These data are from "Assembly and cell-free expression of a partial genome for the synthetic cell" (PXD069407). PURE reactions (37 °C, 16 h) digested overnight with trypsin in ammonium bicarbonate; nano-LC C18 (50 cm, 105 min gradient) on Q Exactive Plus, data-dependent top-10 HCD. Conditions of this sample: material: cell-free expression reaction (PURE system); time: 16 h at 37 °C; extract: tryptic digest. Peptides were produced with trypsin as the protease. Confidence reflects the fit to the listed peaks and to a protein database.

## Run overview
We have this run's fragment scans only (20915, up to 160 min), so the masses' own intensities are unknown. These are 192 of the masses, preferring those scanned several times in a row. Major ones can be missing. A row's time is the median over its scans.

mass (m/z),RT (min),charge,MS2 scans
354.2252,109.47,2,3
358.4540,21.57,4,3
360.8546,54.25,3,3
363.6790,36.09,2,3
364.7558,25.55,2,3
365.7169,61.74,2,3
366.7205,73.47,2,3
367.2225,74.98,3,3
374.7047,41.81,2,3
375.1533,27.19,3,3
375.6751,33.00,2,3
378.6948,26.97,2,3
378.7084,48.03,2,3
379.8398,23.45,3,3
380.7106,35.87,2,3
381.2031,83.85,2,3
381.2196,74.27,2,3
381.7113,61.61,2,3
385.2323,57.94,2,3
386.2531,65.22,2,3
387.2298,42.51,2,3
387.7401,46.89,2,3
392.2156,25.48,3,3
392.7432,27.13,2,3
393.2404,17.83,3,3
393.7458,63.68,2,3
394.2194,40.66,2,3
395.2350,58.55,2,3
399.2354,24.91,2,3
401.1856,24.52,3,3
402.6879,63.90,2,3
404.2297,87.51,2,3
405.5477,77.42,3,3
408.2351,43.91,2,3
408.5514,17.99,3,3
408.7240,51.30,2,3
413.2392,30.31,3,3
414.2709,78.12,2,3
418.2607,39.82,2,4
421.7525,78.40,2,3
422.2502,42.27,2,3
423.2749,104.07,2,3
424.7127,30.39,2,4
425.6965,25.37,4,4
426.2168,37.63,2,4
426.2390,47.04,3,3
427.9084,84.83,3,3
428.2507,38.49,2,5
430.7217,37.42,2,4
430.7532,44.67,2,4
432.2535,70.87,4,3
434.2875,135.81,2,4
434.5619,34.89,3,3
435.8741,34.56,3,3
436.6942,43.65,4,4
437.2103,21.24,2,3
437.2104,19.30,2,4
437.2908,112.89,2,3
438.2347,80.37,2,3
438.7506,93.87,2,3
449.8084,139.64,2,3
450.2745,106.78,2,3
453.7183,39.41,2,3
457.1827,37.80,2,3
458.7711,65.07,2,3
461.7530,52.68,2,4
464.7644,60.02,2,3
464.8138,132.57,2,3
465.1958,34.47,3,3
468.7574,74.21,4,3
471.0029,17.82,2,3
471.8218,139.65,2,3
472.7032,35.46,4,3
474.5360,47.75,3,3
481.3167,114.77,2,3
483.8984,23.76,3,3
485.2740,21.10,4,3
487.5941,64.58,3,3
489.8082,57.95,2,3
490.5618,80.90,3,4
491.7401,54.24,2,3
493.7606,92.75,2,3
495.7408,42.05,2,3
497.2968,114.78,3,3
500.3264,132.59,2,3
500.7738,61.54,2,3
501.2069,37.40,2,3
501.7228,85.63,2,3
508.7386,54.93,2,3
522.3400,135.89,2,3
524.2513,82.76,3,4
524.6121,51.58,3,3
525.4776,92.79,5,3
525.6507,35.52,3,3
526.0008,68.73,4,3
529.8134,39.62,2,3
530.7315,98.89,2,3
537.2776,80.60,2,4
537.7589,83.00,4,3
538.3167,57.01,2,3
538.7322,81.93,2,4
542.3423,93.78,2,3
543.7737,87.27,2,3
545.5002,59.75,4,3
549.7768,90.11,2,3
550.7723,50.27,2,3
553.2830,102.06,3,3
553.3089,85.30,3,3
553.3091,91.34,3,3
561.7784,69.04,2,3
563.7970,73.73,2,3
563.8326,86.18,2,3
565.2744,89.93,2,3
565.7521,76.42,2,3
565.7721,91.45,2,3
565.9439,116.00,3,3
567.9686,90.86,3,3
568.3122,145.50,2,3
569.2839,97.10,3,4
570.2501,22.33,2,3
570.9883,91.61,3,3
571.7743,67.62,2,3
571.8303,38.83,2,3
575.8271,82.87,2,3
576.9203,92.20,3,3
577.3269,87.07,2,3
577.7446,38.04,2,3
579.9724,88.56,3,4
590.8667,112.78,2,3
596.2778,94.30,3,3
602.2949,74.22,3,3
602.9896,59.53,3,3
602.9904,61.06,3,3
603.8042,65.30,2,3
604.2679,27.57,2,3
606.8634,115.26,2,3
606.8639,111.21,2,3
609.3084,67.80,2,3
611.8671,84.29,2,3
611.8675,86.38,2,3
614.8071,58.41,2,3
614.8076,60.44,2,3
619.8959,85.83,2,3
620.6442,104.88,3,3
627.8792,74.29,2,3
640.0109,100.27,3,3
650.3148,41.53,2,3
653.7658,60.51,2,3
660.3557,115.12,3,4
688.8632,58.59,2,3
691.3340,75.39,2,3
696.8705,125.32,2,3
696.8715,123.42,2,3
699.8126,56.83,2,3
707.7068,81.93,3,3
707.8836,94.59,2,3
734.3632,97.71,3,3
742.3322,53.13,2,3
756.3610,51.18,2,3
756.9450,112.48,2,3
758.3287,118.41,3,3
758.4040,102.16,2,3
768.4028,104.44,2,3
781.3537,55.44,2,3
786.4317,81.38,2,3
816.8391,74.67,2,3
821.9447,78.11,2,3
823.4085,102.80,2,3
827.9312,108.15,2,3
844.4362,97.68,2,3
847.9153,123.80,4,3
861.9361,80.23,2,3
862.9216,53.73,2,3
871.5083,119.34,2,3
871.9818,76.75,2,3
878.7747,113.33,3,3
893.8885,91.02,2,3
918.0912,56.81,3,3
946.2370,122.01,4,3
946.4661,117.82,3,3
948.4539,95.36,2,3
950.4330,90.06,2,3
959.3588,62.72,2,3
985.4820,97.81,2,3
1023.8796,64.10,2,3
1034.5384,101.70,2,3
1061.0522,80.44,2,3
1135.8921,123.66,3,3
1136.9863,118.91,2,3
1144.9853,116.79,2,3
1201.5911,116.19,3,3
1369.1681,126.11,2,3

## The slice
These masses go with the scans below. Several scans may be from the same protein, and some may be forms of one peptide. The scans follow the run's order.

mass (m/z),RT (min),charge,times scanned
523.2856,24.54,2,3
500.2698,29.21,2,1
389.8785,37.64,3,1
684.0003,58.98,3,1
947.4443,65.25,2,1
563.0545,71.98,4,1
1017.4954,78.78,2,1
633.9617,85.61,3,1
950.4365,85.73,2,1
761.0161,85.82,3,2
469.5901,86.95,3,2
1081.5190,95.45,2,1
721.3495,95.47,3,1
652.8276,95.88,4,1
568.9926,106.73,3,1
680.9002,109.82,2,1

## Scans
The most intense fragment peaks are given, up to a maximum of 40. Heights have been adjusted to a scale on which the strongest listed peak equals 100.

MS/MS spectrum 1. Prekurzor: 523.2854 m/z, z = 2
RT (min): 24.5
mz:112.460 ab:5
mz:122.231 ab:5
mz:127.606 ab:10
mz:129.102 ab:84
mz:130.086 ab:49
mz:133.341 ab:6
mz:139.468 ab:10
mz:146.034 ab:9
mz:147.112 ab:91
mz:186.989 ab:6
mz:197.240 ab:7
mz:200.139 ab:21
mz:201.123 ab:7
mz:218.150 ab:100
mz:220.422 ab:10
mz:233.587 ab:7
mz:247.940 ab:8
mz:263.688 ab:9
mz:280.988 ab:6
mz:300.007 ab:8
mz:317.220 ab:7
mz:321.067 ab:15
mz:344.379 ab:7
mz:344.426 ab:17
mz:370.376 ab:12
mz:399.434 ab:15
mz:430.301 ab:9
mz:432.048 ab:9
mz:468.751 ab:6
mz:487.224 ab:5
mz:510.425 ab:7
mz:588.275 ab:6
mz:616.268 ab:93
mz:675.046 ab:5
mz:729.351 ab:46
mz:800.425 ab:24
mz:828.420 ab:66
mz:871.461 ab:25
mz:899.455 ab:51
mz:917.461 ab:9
Annotation: 147.112 -> y_1 | 218.150 -> y_2 | 317.220 -> y_3 | 430.301 -> y_4 | 487.224 -> b_4 | 616.268 -> b_5 | 729.351 -> b_6 | 828.420 -> b_7 | 899.455 -> b_8 | 129.102 -> y_1-H2O | 130.086 -> y_1-NH3 | 200.139 -> y_2-H2O | 201.123 -> y_2-NH3 | 588.275 -> a_5 | 800.425 -> a_7 | 871.461 -> a_8
Top candidate: TRDNEIVAK (high)
Source protein: Large ribosomal subunit protein bL17 (rplQ, P0AG46, Escherichia coli)

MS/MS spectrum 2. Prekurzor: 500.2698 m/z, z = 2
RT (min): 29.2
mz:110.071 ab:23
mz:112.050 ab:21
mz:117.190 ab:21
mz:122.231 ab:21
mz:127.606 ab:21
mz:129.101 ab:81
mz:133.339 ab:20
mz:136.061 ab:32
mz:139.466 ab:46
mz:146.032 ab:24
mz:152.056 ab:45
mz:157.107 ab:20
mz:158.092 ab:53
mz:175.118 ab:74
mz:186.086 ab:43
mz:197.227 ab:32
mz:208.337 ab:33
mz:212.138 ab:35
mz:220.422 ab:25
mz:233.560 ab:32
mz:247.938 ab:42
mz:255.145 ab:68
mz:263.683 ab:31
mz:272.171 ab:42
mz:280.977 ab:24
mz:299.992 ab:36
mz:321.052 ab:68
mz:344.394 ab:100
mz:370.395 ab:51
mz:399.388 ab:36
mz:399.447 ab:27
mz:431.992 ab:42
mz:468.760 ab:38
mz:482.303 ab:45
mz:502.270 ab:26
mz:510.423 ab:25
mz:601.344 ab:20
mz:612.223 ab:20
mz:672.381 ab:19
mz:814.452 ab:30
Annotation: 175.118 -> y_1 | 502.270 -> y_4 | 601.344 -> y_5 | 672.381 -> y_6 | 814.452 -> y_8 | 186.086 -> b_2 | 157.107 -> y_1-H2O | 158.092 -> a_2
Top candidate: NAAAAVQQAR (high)
Source protein: Putative dimethyl sulfoxide reductase chain YnfE (ynfE, P77374, Escherichia coli)

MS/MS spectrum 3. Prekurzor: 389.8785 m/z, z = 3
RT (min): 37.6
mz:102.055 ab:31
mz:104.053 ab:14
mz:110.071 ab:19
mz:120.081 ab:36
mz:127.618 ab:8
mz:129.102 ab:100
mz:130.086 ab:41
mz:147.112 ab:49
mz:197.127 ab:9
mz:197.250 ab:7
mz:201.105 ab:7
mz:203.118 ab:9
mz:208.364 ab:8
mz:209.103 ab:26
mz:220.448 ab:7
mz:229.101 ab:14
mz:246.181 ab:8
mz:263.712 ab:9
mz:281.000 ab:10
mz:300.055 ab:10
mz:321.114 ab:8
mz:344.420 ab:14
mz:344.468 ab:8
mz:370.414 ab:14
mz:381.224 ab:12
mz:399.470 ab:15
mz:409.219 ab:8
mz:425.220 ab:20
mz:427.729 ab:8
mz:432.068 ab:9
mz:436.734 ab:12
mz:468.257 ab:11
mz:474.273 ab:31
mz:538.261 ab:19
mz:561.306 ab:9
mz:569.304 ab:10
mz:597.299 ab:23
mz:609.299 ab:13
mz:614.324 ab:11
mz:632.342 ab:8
Annotation: 147.112 -> y_1 | 425.220 -> y_3 | 129.102 -> y_1-H2O | 130.086 -> y_1-NH3 | 381.224 -> b_3-H2O | 468.257 -> b_4-H2O | 597.299 -> b_5-H2O | 436.734 -> b_7-H2O++ | 102.055 -> a_1 | 104.053 -> Imm-M | 120.081 -> Imm-F
Top candidate: ELRSEKFMK (fairly high)
Source protein: Large ribosomal subunit protein uL14 (rplN, P0ADY5, Escherichia coli)
Apparently also in the isolation window: HAVTEASPMVK/3 at m/z 390.54, with 209.103 -> b_2 | 246.181 -> y_2 | 409.219 -> b_4 | 474.273 -> y_4 | 538.261 -> b_5 | 561.306 -> y_5 | 609.299 -> b_6 | 632.342 -> y_6

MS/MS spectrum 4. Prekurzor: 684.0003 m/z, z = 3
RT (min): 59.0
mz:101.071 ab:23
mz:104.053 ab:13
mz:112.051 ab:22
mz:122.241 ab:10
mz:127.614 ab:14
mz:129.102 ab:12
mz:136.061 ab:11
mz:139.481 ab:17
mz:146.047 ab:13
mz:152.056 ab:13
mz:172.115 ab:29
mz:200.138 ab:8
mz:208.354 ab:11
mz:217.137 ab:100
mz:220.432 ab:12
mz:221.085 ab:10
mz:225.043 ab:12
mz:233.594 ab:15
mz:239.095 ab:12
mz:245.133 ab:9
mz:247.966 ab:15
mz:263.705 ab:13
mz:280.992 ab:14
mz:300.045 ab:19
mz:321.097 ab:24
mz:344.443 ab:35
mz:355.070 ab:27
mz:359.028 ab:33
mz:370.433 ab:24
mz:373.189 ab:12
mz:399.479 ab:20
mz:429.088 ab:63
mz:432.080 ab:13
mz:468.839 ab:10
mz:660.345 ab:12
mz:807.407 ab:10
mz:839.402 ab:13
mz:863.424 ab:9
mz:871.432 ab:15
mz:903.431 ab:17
Annotation: 660.345 -> y_6 | 839.402 -> y_15++ | 903.431 -> y_16++ | 245.133 -> b_2 | 373.189 -> b_3 | 807.407 -> y_15-CH4SO++ | 871.432 -> y_16-CH4SO++ | 217.137 -> a_2 | 101.071 -> Imm-Q | 104.053 -> Imm-M
Top candidate: MIQEQTM[Oxidation]LNVADNSGARR (low)
Source protein: Large ribosomal subunit protein uL14 (rplN, P0ADY5, Escherichia coli), if the peptide is right

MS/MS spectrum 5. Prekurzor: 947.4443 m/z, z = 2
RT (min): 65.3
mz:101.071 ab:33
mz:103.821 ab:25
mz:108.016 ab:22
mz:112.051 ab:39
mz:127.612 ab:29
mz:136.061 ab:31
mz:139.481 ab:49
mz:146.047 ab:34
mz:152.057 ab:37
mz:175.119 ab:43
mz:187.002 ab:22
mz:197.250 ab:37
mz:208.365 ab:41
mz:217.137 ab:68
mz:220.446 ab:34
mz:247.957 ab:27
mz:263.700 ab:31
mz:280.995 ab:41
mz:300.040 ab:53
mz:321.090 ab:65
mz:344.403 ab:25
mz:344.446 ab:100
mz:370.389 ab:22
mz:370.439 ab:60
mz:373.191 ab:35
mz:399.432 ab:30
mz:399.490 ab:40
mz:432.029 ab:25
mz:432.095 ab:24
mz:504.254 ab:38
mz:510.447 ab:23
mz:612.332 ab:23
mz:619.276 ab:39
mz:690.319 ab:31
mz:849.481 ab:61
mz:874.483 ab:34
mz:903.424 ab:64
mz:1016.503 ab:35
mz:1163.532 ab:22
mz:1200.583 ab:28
Annotation: 175.119 -> y_1 | 504.254 -> y_5 | 619.276 -> y_6 | 690.319 -> y_7 | 903.424 -> y_9 | 1016.503 -> y_10 | 1163.532 -> y_11 | 373.191 -> b_3 | 217.137 -> a_2 | 101.071 -> Imm-Q
Top candidate: MIQEQTM[Oxidation]LNVADNSGAR (high)
Source protein: Large ribosomal subunit protein uL14 (rplN, P0ADY5, Escherichia coli)

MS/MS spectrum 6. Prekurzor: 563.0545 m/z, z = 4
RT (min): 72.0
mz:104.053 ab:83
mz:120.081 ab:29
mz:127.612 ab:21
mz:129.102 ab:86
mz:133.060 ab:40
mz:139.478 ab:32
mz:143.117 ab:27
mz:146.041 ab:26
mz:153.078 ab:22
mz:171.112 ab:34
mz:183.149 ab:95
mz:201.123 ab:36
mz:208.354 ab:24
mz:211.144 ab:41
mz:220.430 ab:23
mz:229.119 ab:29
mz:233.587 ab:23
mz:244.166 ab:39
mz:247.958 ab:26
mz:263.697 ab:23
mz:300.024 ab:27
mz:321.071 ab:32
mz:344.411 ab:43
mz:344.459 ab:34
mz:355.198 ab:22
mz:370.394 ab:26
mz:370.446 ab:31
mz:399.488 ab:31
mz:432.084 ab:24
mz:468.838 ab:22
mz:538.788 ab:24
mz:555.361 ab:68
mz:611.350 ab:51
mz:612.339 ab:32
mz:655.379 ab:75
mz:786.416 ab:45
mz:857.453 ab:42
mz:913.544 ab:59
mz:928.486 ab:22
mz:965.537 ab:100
Annotation: nothing assigned
Top candidate: no peptide assigned

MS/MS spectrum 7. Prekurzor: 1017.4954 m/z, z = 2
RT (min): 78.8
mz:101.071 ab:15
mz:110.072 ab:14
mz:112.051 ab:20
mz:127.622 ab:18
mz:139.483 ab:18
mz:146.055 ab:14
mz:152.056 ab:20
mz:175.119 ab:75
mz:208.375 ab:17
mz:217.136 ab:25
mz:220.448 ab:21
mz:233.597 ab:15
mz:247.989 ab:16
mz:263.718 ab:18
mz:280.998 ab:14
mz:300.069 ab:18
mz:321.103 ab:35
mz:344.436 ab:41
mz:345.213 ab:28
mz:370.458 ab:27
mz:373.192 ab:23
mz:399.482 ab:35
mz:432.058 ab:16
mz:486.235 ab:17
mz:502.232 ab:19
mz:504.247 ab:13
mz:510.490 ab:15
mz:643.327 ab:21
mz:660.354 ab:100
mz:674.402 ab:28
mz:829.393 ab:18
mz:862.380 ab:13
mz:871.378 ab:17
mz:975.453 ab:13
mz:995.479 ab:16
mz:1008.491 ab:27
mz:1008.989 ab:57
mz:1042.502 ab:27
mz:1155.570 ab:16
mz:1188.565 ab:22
Annotation: 175.119 -> y_1 | 660.354 -> y_6 | 373.192 -> b_3 | 502.232 -> b_4 | 862.380 -> b_7 | 975.453 -> b_8 | 1188.565 -> b_10 | 643.327 -> y_6-NH3 | 829.393 -> y_8-NH3 | 1042.502 -> y_10-NH3 | 1155.570 -> y_11-NH3 | 217.136 -> a_2 | 1008.491 -> p-H2O++ | 1008.989 -> p-NH3++ | 101.071 -> Imm-Q
Top candidate: MIQEQTMLNVADNSGARR (fairly high)
Source protein: Large ribosomal subunit protein uL14 (rplN, P0ADY5, Escherichia coli)

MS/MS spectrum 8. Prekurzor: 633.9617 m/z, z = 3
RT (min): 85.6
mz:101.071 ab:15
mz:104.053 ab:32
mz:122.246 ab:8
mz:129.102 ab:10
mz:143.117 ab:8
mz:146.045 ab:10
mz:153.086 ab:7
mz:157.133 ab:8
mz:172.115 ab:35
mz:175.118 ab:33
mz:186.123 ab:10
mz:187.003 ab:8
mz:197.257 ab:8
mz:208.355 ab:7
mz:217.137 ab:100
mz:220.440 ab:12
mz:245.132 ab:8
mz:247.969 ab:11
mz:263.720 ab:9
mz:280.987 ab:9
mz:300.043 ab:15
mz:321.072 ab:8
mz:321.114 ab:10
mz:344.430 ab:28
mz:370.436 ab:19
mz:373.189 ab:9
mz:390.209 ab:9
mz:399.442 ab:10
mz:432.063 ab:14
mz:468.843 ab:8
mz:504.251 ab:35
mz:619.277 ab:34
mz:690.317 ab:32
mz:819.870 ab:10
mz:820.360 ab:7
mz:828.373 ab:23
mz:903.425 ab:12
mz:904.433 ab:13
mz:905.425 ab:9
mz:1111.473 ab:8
Compared with scan 5, this peptide measures about 5.99 Da heavier. Recurring here: that scan's b_3, y_1, y_5, y_6, y_7 and y_9.
Annotation: 175.118 -> y_1 | 390.209 -> y_4 | 504.251 -> y_5 | 619.277 -> y_6 | 690.317 -> y_7 | 903.425 -> y_9 | 828.373 -> y_15++ | 245.132 -> b_2 | 373.189 -> b_3 | 217.137 -> a_2 | 101.071 -> Imm-Q | 104.053 -> Imm-M | 904.433 -> y_9 iso1
Top candidate: MIQEQTMLNVADNSGAR and a sodium ion in place of a proton (+21.982 Da), position not fixed by the fragments (fairly high)
Source protein: Large ribosomal subunit protein uL14 (rplN, P0ADY5, Escherichia coli)

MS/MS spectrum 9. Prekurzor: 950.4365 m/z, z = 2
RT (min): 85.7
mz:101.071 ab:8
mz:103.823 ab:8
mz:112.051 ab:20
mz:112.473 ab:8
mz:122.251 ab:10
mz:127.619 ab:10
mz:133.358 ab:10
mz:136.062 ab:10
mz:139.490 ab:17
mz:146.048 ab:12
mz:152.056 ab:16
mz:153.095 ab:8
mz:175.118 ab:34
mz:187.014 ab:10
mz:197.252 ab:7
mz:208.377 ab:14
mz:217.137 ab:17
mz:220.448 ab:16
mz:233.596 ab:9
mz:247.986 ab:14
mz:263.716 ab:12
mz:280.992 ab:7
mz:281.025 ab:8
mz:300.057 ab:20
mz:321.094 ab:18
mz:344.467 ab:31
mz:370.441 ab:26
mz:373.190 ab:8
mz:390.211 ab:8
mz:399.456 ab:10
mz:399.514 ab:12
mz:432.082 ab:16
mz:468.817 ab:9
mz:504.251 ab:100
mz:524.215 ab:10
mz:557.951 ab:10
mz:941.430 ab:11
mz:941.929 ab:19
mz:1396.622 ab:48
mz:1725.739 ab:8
Annotation: 175.118 -> y_1 | 390.211 -> y_4 | 504.251 -> y_5 | 373.190 -> b_3 | 524.215 -> b_4 | 1396.622 -> b_12 | 1725.739 -> b_16 | 217.137 -> a_2 | 941.430 -> p-H2O++ | 941.929 -> p-NH3++ | 101.071 -> Imm-Q
Top candidate: MIQEQTMLNVADNSGAR with a sodium ion in place of a proton (+21.982 Da); the site is not settled (very low)
Source protein: Large ribosomal subunit protein uL14 (rplN, P0ADY5, Escherichia coli), if the peptide is right

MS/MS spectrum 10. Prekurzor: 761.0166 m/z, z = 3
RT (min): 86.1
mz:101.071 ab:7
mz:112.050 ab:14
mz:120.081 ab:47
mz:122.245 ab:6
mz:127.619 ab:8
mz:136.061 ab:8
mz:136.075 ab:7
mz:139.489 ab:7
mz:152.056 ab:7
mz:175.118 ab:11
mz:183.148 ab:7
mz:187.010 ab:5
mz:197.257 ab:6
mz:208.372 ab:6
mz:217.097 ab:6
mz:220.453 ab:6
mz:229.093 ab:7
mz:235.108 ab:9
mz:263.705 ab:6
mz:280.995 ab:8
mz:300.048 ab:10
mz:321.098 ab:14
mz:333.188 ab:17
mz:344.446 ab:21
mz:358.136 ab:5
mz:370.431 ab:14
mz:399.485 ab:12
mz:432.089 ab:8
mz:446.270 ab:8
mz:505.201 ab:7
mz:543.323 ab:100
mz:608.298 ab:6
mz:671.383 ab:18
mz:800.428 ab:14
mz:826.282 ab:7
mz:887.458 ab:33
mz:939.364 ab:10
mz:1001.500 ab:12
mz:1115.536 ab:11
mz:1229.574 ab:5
Annotation: 175.118 -> y_1 | 333.188 -> y_3 | 446.270 -> y_4 | 543.323 -> y_5 | 671.383 -> y_6 | 800.428 -> y_7 | 887.458 -> y_8 | 1001.500 -> y_9 | 1115.536 -> y_10 | 1229.574 -> y_11 | 505.201 -> b_5 | 826.282 -> b_7 | 939.364 -> b_8 | 235.108 -> a_2 | 229.093 -> internal NN | 358.136 -> internal DGNA | 101.071 -> Imm-Q | 120.081 -> Imm-F
Top candidate: FDGNAC[Cysteinyl]VLLNNNSEQPIGTR (fairly high)
Source protein: Large ribosomal subunit protein uL14 (rplN, P0ADY5, Escherichia coli)

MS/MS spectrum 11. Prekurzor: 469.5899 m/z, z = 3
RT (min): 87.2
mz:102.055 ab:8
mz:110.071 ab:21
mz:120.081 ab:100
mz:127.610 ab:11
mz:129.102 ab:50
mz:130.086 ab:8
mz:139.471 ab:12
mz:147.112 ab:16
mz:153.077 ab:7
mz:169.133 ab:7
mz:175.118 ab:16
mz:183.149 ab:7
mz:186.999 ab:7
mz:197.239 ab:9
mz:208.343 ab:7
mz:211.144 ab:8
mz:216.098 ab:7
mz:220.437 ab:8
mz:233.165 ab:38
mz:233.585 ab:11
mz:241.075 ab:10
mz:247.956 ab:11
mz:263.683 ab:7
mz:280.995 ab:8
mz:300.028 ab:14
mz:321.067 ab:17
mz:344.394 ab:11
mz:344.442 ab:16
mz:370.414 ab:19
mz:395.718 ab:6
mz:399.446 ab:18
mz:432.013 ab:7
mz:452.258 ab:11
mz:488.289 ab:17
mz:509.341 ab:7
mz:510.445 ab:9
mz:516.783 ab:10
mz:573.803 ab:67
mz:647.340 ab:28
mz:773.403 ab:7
Annotation: 175.118 -> y_1 | 395.718 -> y_7++ | 452.258 -> y_8++ | 516.783 -> y_9++ | 573.803 -> y_10++ | 647.340 -> y_11++ | 773.403 -> y_7-NH3 | 233.165 -> a_2 | 102.055 -> Imm-E | 120.081 -> Imm-F
Top candidate: LFNELGPRFASR (high)
Source protein: Large ribosomal subunit protein bL17 (rplQ, P0AG46, Escherichia coli)

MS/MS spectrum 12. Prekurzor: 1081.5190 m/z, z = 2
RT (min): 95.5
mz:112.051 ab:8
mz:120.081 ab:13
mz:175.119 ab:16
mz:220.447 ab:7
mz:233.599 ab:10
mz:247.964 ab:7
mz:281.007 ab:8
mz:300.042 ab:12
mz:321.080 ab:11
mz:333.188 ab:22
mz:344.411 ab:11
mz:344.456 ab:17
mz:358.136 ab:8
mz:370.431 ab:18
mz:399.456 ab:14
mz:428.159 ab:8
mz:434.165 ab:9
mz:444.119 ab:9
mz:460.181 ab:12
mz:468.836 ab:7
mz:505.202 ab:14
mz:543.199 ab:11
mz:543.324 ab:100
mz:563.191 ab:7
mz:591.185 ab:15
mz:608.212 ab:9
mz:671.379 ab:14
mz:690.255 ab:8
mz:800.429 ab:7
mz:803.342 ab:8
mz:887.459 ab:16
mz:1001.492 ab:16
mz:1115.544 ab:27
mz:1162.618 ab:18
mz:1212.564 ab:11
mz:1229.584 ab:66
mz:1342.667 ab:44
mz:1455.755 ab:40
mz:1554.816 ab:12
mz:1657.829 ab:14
Compared with scan 10, this peptide measures about 119.00 Da lighter. The peaks in common include that scan's y_3, y_5, y_6, y_7, y_8, y_9, y_10 and y_11.
Annotation: 175.119 -> y_1 | 333.188 -> y_3 | 543.324 -> y_5 | 671.379 -> y_6 | 800.429 -> y_7 | 887.459 -> y_8 | 1001.492 -> y_9 | 1115.544 -> y_10 | 1229.584 -> y_11 | 1342.667 -> y_12 | 1455.755 -> y_13 | 1554.816 -> y_14 | 1657.829 -> y_15 | 434.165 -> b_4 | 505.202 -> b_5 | 608.212 -> b_6 | 1212.564 -> y_11-NH3 | 591.185 -> b_6-NH3 | 690.255 -> b_7-NH3 | 803.342 -> b_8-NH3 | 358.136 -> internal DGNA | 120.081 -> Imm-F
Top candidate: FDGNACVLLNNNSEQPIGTR (high)
Source protein: Large ribosomal subunit protein uL14 (rplN, P0ADY5, Escherichia coli)

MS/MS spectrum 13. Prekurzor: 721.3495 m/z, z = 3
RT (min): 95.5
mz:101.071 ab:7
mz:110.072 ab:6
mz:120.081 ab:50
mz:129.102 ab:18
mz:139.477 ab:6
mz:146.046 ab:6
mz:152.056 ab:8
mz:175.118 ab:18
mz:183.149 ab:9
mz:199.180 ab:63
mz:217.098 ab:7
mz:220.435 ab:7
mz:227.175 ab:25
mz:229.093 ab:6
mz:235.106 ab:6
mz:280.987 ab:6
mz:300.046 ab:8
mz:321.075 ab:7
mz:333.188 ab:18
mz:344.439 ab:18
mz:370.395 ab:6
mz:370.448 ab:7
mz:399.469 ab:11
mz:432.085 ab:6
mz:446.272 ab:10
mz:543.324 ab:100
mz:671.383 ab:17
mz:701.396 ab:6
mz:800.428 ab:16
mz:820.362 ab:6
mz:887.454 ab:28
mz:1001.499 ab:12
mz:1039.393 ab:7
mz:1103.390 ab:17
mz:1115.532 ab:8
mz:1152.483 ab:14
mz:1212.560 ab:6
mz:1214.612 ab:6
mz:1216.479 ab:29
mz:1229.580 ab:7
The same neutral mass as scan 12, in a different charge state and at about the same time. Shared peaks include that scan's y_3, y_5, y_6, y_7, y_8, y_9, y_10 and y_11.
Annotation: 175.118 -> y_1 | 333.188 -> y_3 | 446.272 -> y_4 | 543.324 -> y_5 | 671.383 -> y_6 | 800.428 -> y_7 | 887.454 -> y_8 | 1001.499 -> y_9 | 1115.532 -> y_10 | 1229.580 -> y_11 | 820.362 -> b_8 | 1212.560 -> y_11-NH3 | 235.106 -> a_2 | 199.180 -> internal LL-CO | 227.175 -> internal LL | 229.093 -> internal NN | 101.071 -> Imm-Q | 120.081 -> Imm-F
Top candidate: FDGNACVLLNNNSEQPIGTR (high)
Source protein: Large ribosomal subunit protein uL14 (rplN, P0ADY5, Escherichia coli)

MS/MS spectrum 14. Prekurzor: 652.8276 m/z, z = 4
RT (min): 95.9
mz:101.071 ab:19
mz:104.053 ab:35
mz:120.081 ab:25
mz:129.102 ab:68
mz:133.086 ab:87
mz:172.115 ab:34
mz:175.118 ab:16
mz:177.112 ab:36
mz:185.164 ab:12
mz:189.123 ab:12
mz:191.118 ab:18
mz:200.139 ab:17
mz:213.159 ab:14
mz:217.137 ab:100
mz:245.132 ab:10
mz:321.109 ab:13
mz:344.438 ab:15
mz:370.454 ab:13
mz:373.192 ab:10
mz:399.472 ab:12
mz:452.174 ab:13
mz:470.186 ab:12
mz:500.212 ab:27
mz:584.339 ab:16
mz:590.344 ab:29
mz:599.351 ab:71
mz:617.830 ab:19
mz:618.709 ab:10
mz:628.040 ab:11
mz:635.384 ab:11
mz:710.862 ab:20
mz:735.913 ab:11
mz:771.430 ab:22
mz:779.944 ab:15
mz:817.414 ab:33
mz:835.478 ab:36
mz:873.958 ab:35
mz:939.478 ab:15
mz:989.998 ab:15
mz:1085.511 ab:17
Annotation: 617.830 -> y_11++ | 710.862 -> y_13++ | 817.414 -> y_15++ | 873.958 -> y_16++ | 939.478 -> y_17++ | 989.998 -> y_18++ | 245.132 -> b_2 | 373.192 -> b_3 | 129.102 -> y_1-H2O | 217.137 -> a_2 | 101.071 -> Imm-Q | 104.053 -> Imm-M
Top candidate: MIQEQTMLNVADNSGARRVMCIK (fairly high)
Source protein: Large ribosomal subunit protein uL14 (rplN, P0ADY5, Escherichia coli)

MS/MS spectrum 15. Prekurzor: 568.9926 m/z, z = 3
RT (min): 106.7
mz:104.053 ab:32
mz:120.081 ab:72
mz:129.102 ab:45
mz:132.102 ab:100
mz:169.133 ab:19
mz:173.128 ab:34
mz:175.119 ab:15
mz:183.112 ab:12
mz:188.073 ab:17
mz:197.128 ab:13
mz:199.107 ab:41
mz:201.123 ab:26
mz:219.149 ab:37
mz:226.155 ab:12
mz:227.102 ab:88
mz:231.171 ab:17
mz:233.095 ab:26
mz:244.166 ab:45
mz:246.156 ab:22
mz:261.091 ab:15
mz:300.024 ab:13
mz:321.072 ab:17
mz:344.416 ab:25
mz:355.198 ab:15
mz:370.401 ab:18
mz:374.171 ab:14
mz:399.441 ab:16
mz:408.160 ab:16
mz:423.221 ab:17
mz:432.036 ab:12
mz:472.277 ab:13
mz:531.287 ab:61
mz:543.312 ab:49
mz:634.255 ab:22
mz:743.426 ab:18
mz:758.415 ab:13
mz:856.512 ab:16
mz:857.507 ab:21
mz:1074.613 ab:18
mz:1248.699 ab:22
Annotation: 132.102 -> y_1 | 231.171 -> y_2 | 1248.699 -> b_11 | 104.053 -> Imm-M | 120.081 -> Imm-F
Top candidate: SEKFMKIISLAPEVL (low)
Source protein: Large ribosomal subunit protein uL14 (rplN, P0ADY5, Escherichia coli), if the peptide is right

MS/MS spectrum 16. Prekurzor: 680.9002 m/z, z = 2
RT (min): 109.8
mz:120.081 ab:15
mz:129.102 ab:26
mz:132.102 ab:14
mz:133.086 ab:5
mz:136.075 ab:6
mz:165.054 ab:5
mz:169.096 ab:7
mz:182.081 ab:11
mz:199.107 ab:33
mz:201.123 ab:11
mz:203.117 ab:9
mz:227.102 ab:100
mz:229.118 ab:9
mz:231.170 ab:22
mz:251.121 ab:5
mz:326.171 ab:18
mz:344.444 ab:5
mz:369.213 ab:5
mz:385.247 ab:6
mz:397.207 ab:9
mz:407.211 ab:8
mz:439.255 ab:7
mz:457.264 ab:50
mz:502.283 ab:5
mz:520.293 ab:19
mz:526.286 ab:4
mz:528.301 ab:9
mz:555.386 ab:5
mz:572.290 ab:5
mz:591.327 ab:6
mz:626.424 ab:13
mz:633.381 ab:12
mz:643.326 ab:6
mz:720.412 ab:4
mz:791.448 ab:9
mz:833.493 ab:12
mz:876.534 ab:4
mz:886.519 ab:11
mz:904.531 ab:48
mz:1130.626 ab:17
Annotation: 132.102 -> y_1 | 231.170 -> y_2 | 457.264 -> y_4 | 528.301 -> y_5 | 407.211 -> b_3 | 520.293 -> b_4 | 633.381 -> b_5 | 720.412 -> b_6 | 833.493 -> b_7 | 904.531 -> b_8 | 1130.626 -> b_10 | 439.255 -> y_4-H2O | 502.283 -> b_4-H2O | 886.519 -> b_8-H2O | 251.121 -> a_2 | 876.534 -> a_8 | 169.096 -> internal AP | 199.107 -> internal PE-CO | 201.123 -> internal IS | 227.102 -> internal PE | 229.118 -> internal EV | 326.171 -> internal PEV | 369.213 -> internal SLAP | 385.247 -> internal ISLA | 397.207 -> internal APEV | 120.081 -> Imm-F
Top candidate: FMKIISLAPEVL (high)
Source protein: Large ribosomal subunit protein uL14 (rplN, P0ADY5, Escherichia coli)

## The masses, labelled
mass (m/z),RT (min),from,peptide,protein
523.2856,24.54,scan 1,TRDNEIVAK,rplQ
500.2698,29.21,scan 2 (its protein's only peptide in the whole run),NAAAAVQQAR,ynfE (rests on one peptide)
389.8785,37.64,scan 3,ELRSEKFMK,rplN
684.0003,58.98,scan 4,MIQEQTM[Oxidation]LNVADNSGARR (uncertain),"rplN, if the peptide is right"
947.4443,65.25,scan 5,MIQEQTM[Oxidation]LNVADNSGAR,rplN
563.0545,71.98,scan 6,unassigned,-
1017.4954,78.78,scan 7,MIQEQTMLNVADNSGARR,rplN
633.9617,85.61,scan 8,MIQEQTMLNVADNSGAR with a sodium ion in place of a proton (+21.982 Da) (unlocalised),rplN
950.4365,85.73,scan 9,"MIQEQTMLNVADNSGAR plus a sodium ion in place of a proton (+21.982 Da), site not determined (only a guess)","rplN, if the peptide is right"
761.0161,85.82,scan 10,FDGNAC[Cysteinyl]VLLNNNSEQPIGTR,rplN
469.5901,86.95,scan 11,LFNELGPRFASR,rplQ
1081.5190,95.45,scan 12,FDGNACVLLNNNSEQPIGTR,rplN
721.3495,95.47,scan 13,FDGNACVLLNNNSEQPIGTR,rplN
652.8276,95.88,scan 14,MIQEQTMLNVADNSGARRVMCIK,rplN
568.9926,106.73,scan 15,SEKFMKIISLAPEVL (uncertain),"rplN, if the peptide is right"
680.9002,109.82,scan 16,FMKIISLAPEVL,rplN

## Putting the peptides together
- Scans 1 and 11: 2 peptides of Large ribosomal subunit protein bL17 (rplQ, P0AG46, Escherichia coli). These scans cover residues 70-90 of its 127 residues.
- Scans 3, 5, 7, 8, 10, 12, 13, 14 and 16: 6 peptides of Large ribosomal subunit protein uL14 (rplN, P0ADY5, Escherichia coli). These scans cover residues 1-23, 79-98 and 106-123 of its 123 residues. Scans 4, 9 and 15 may belong here too.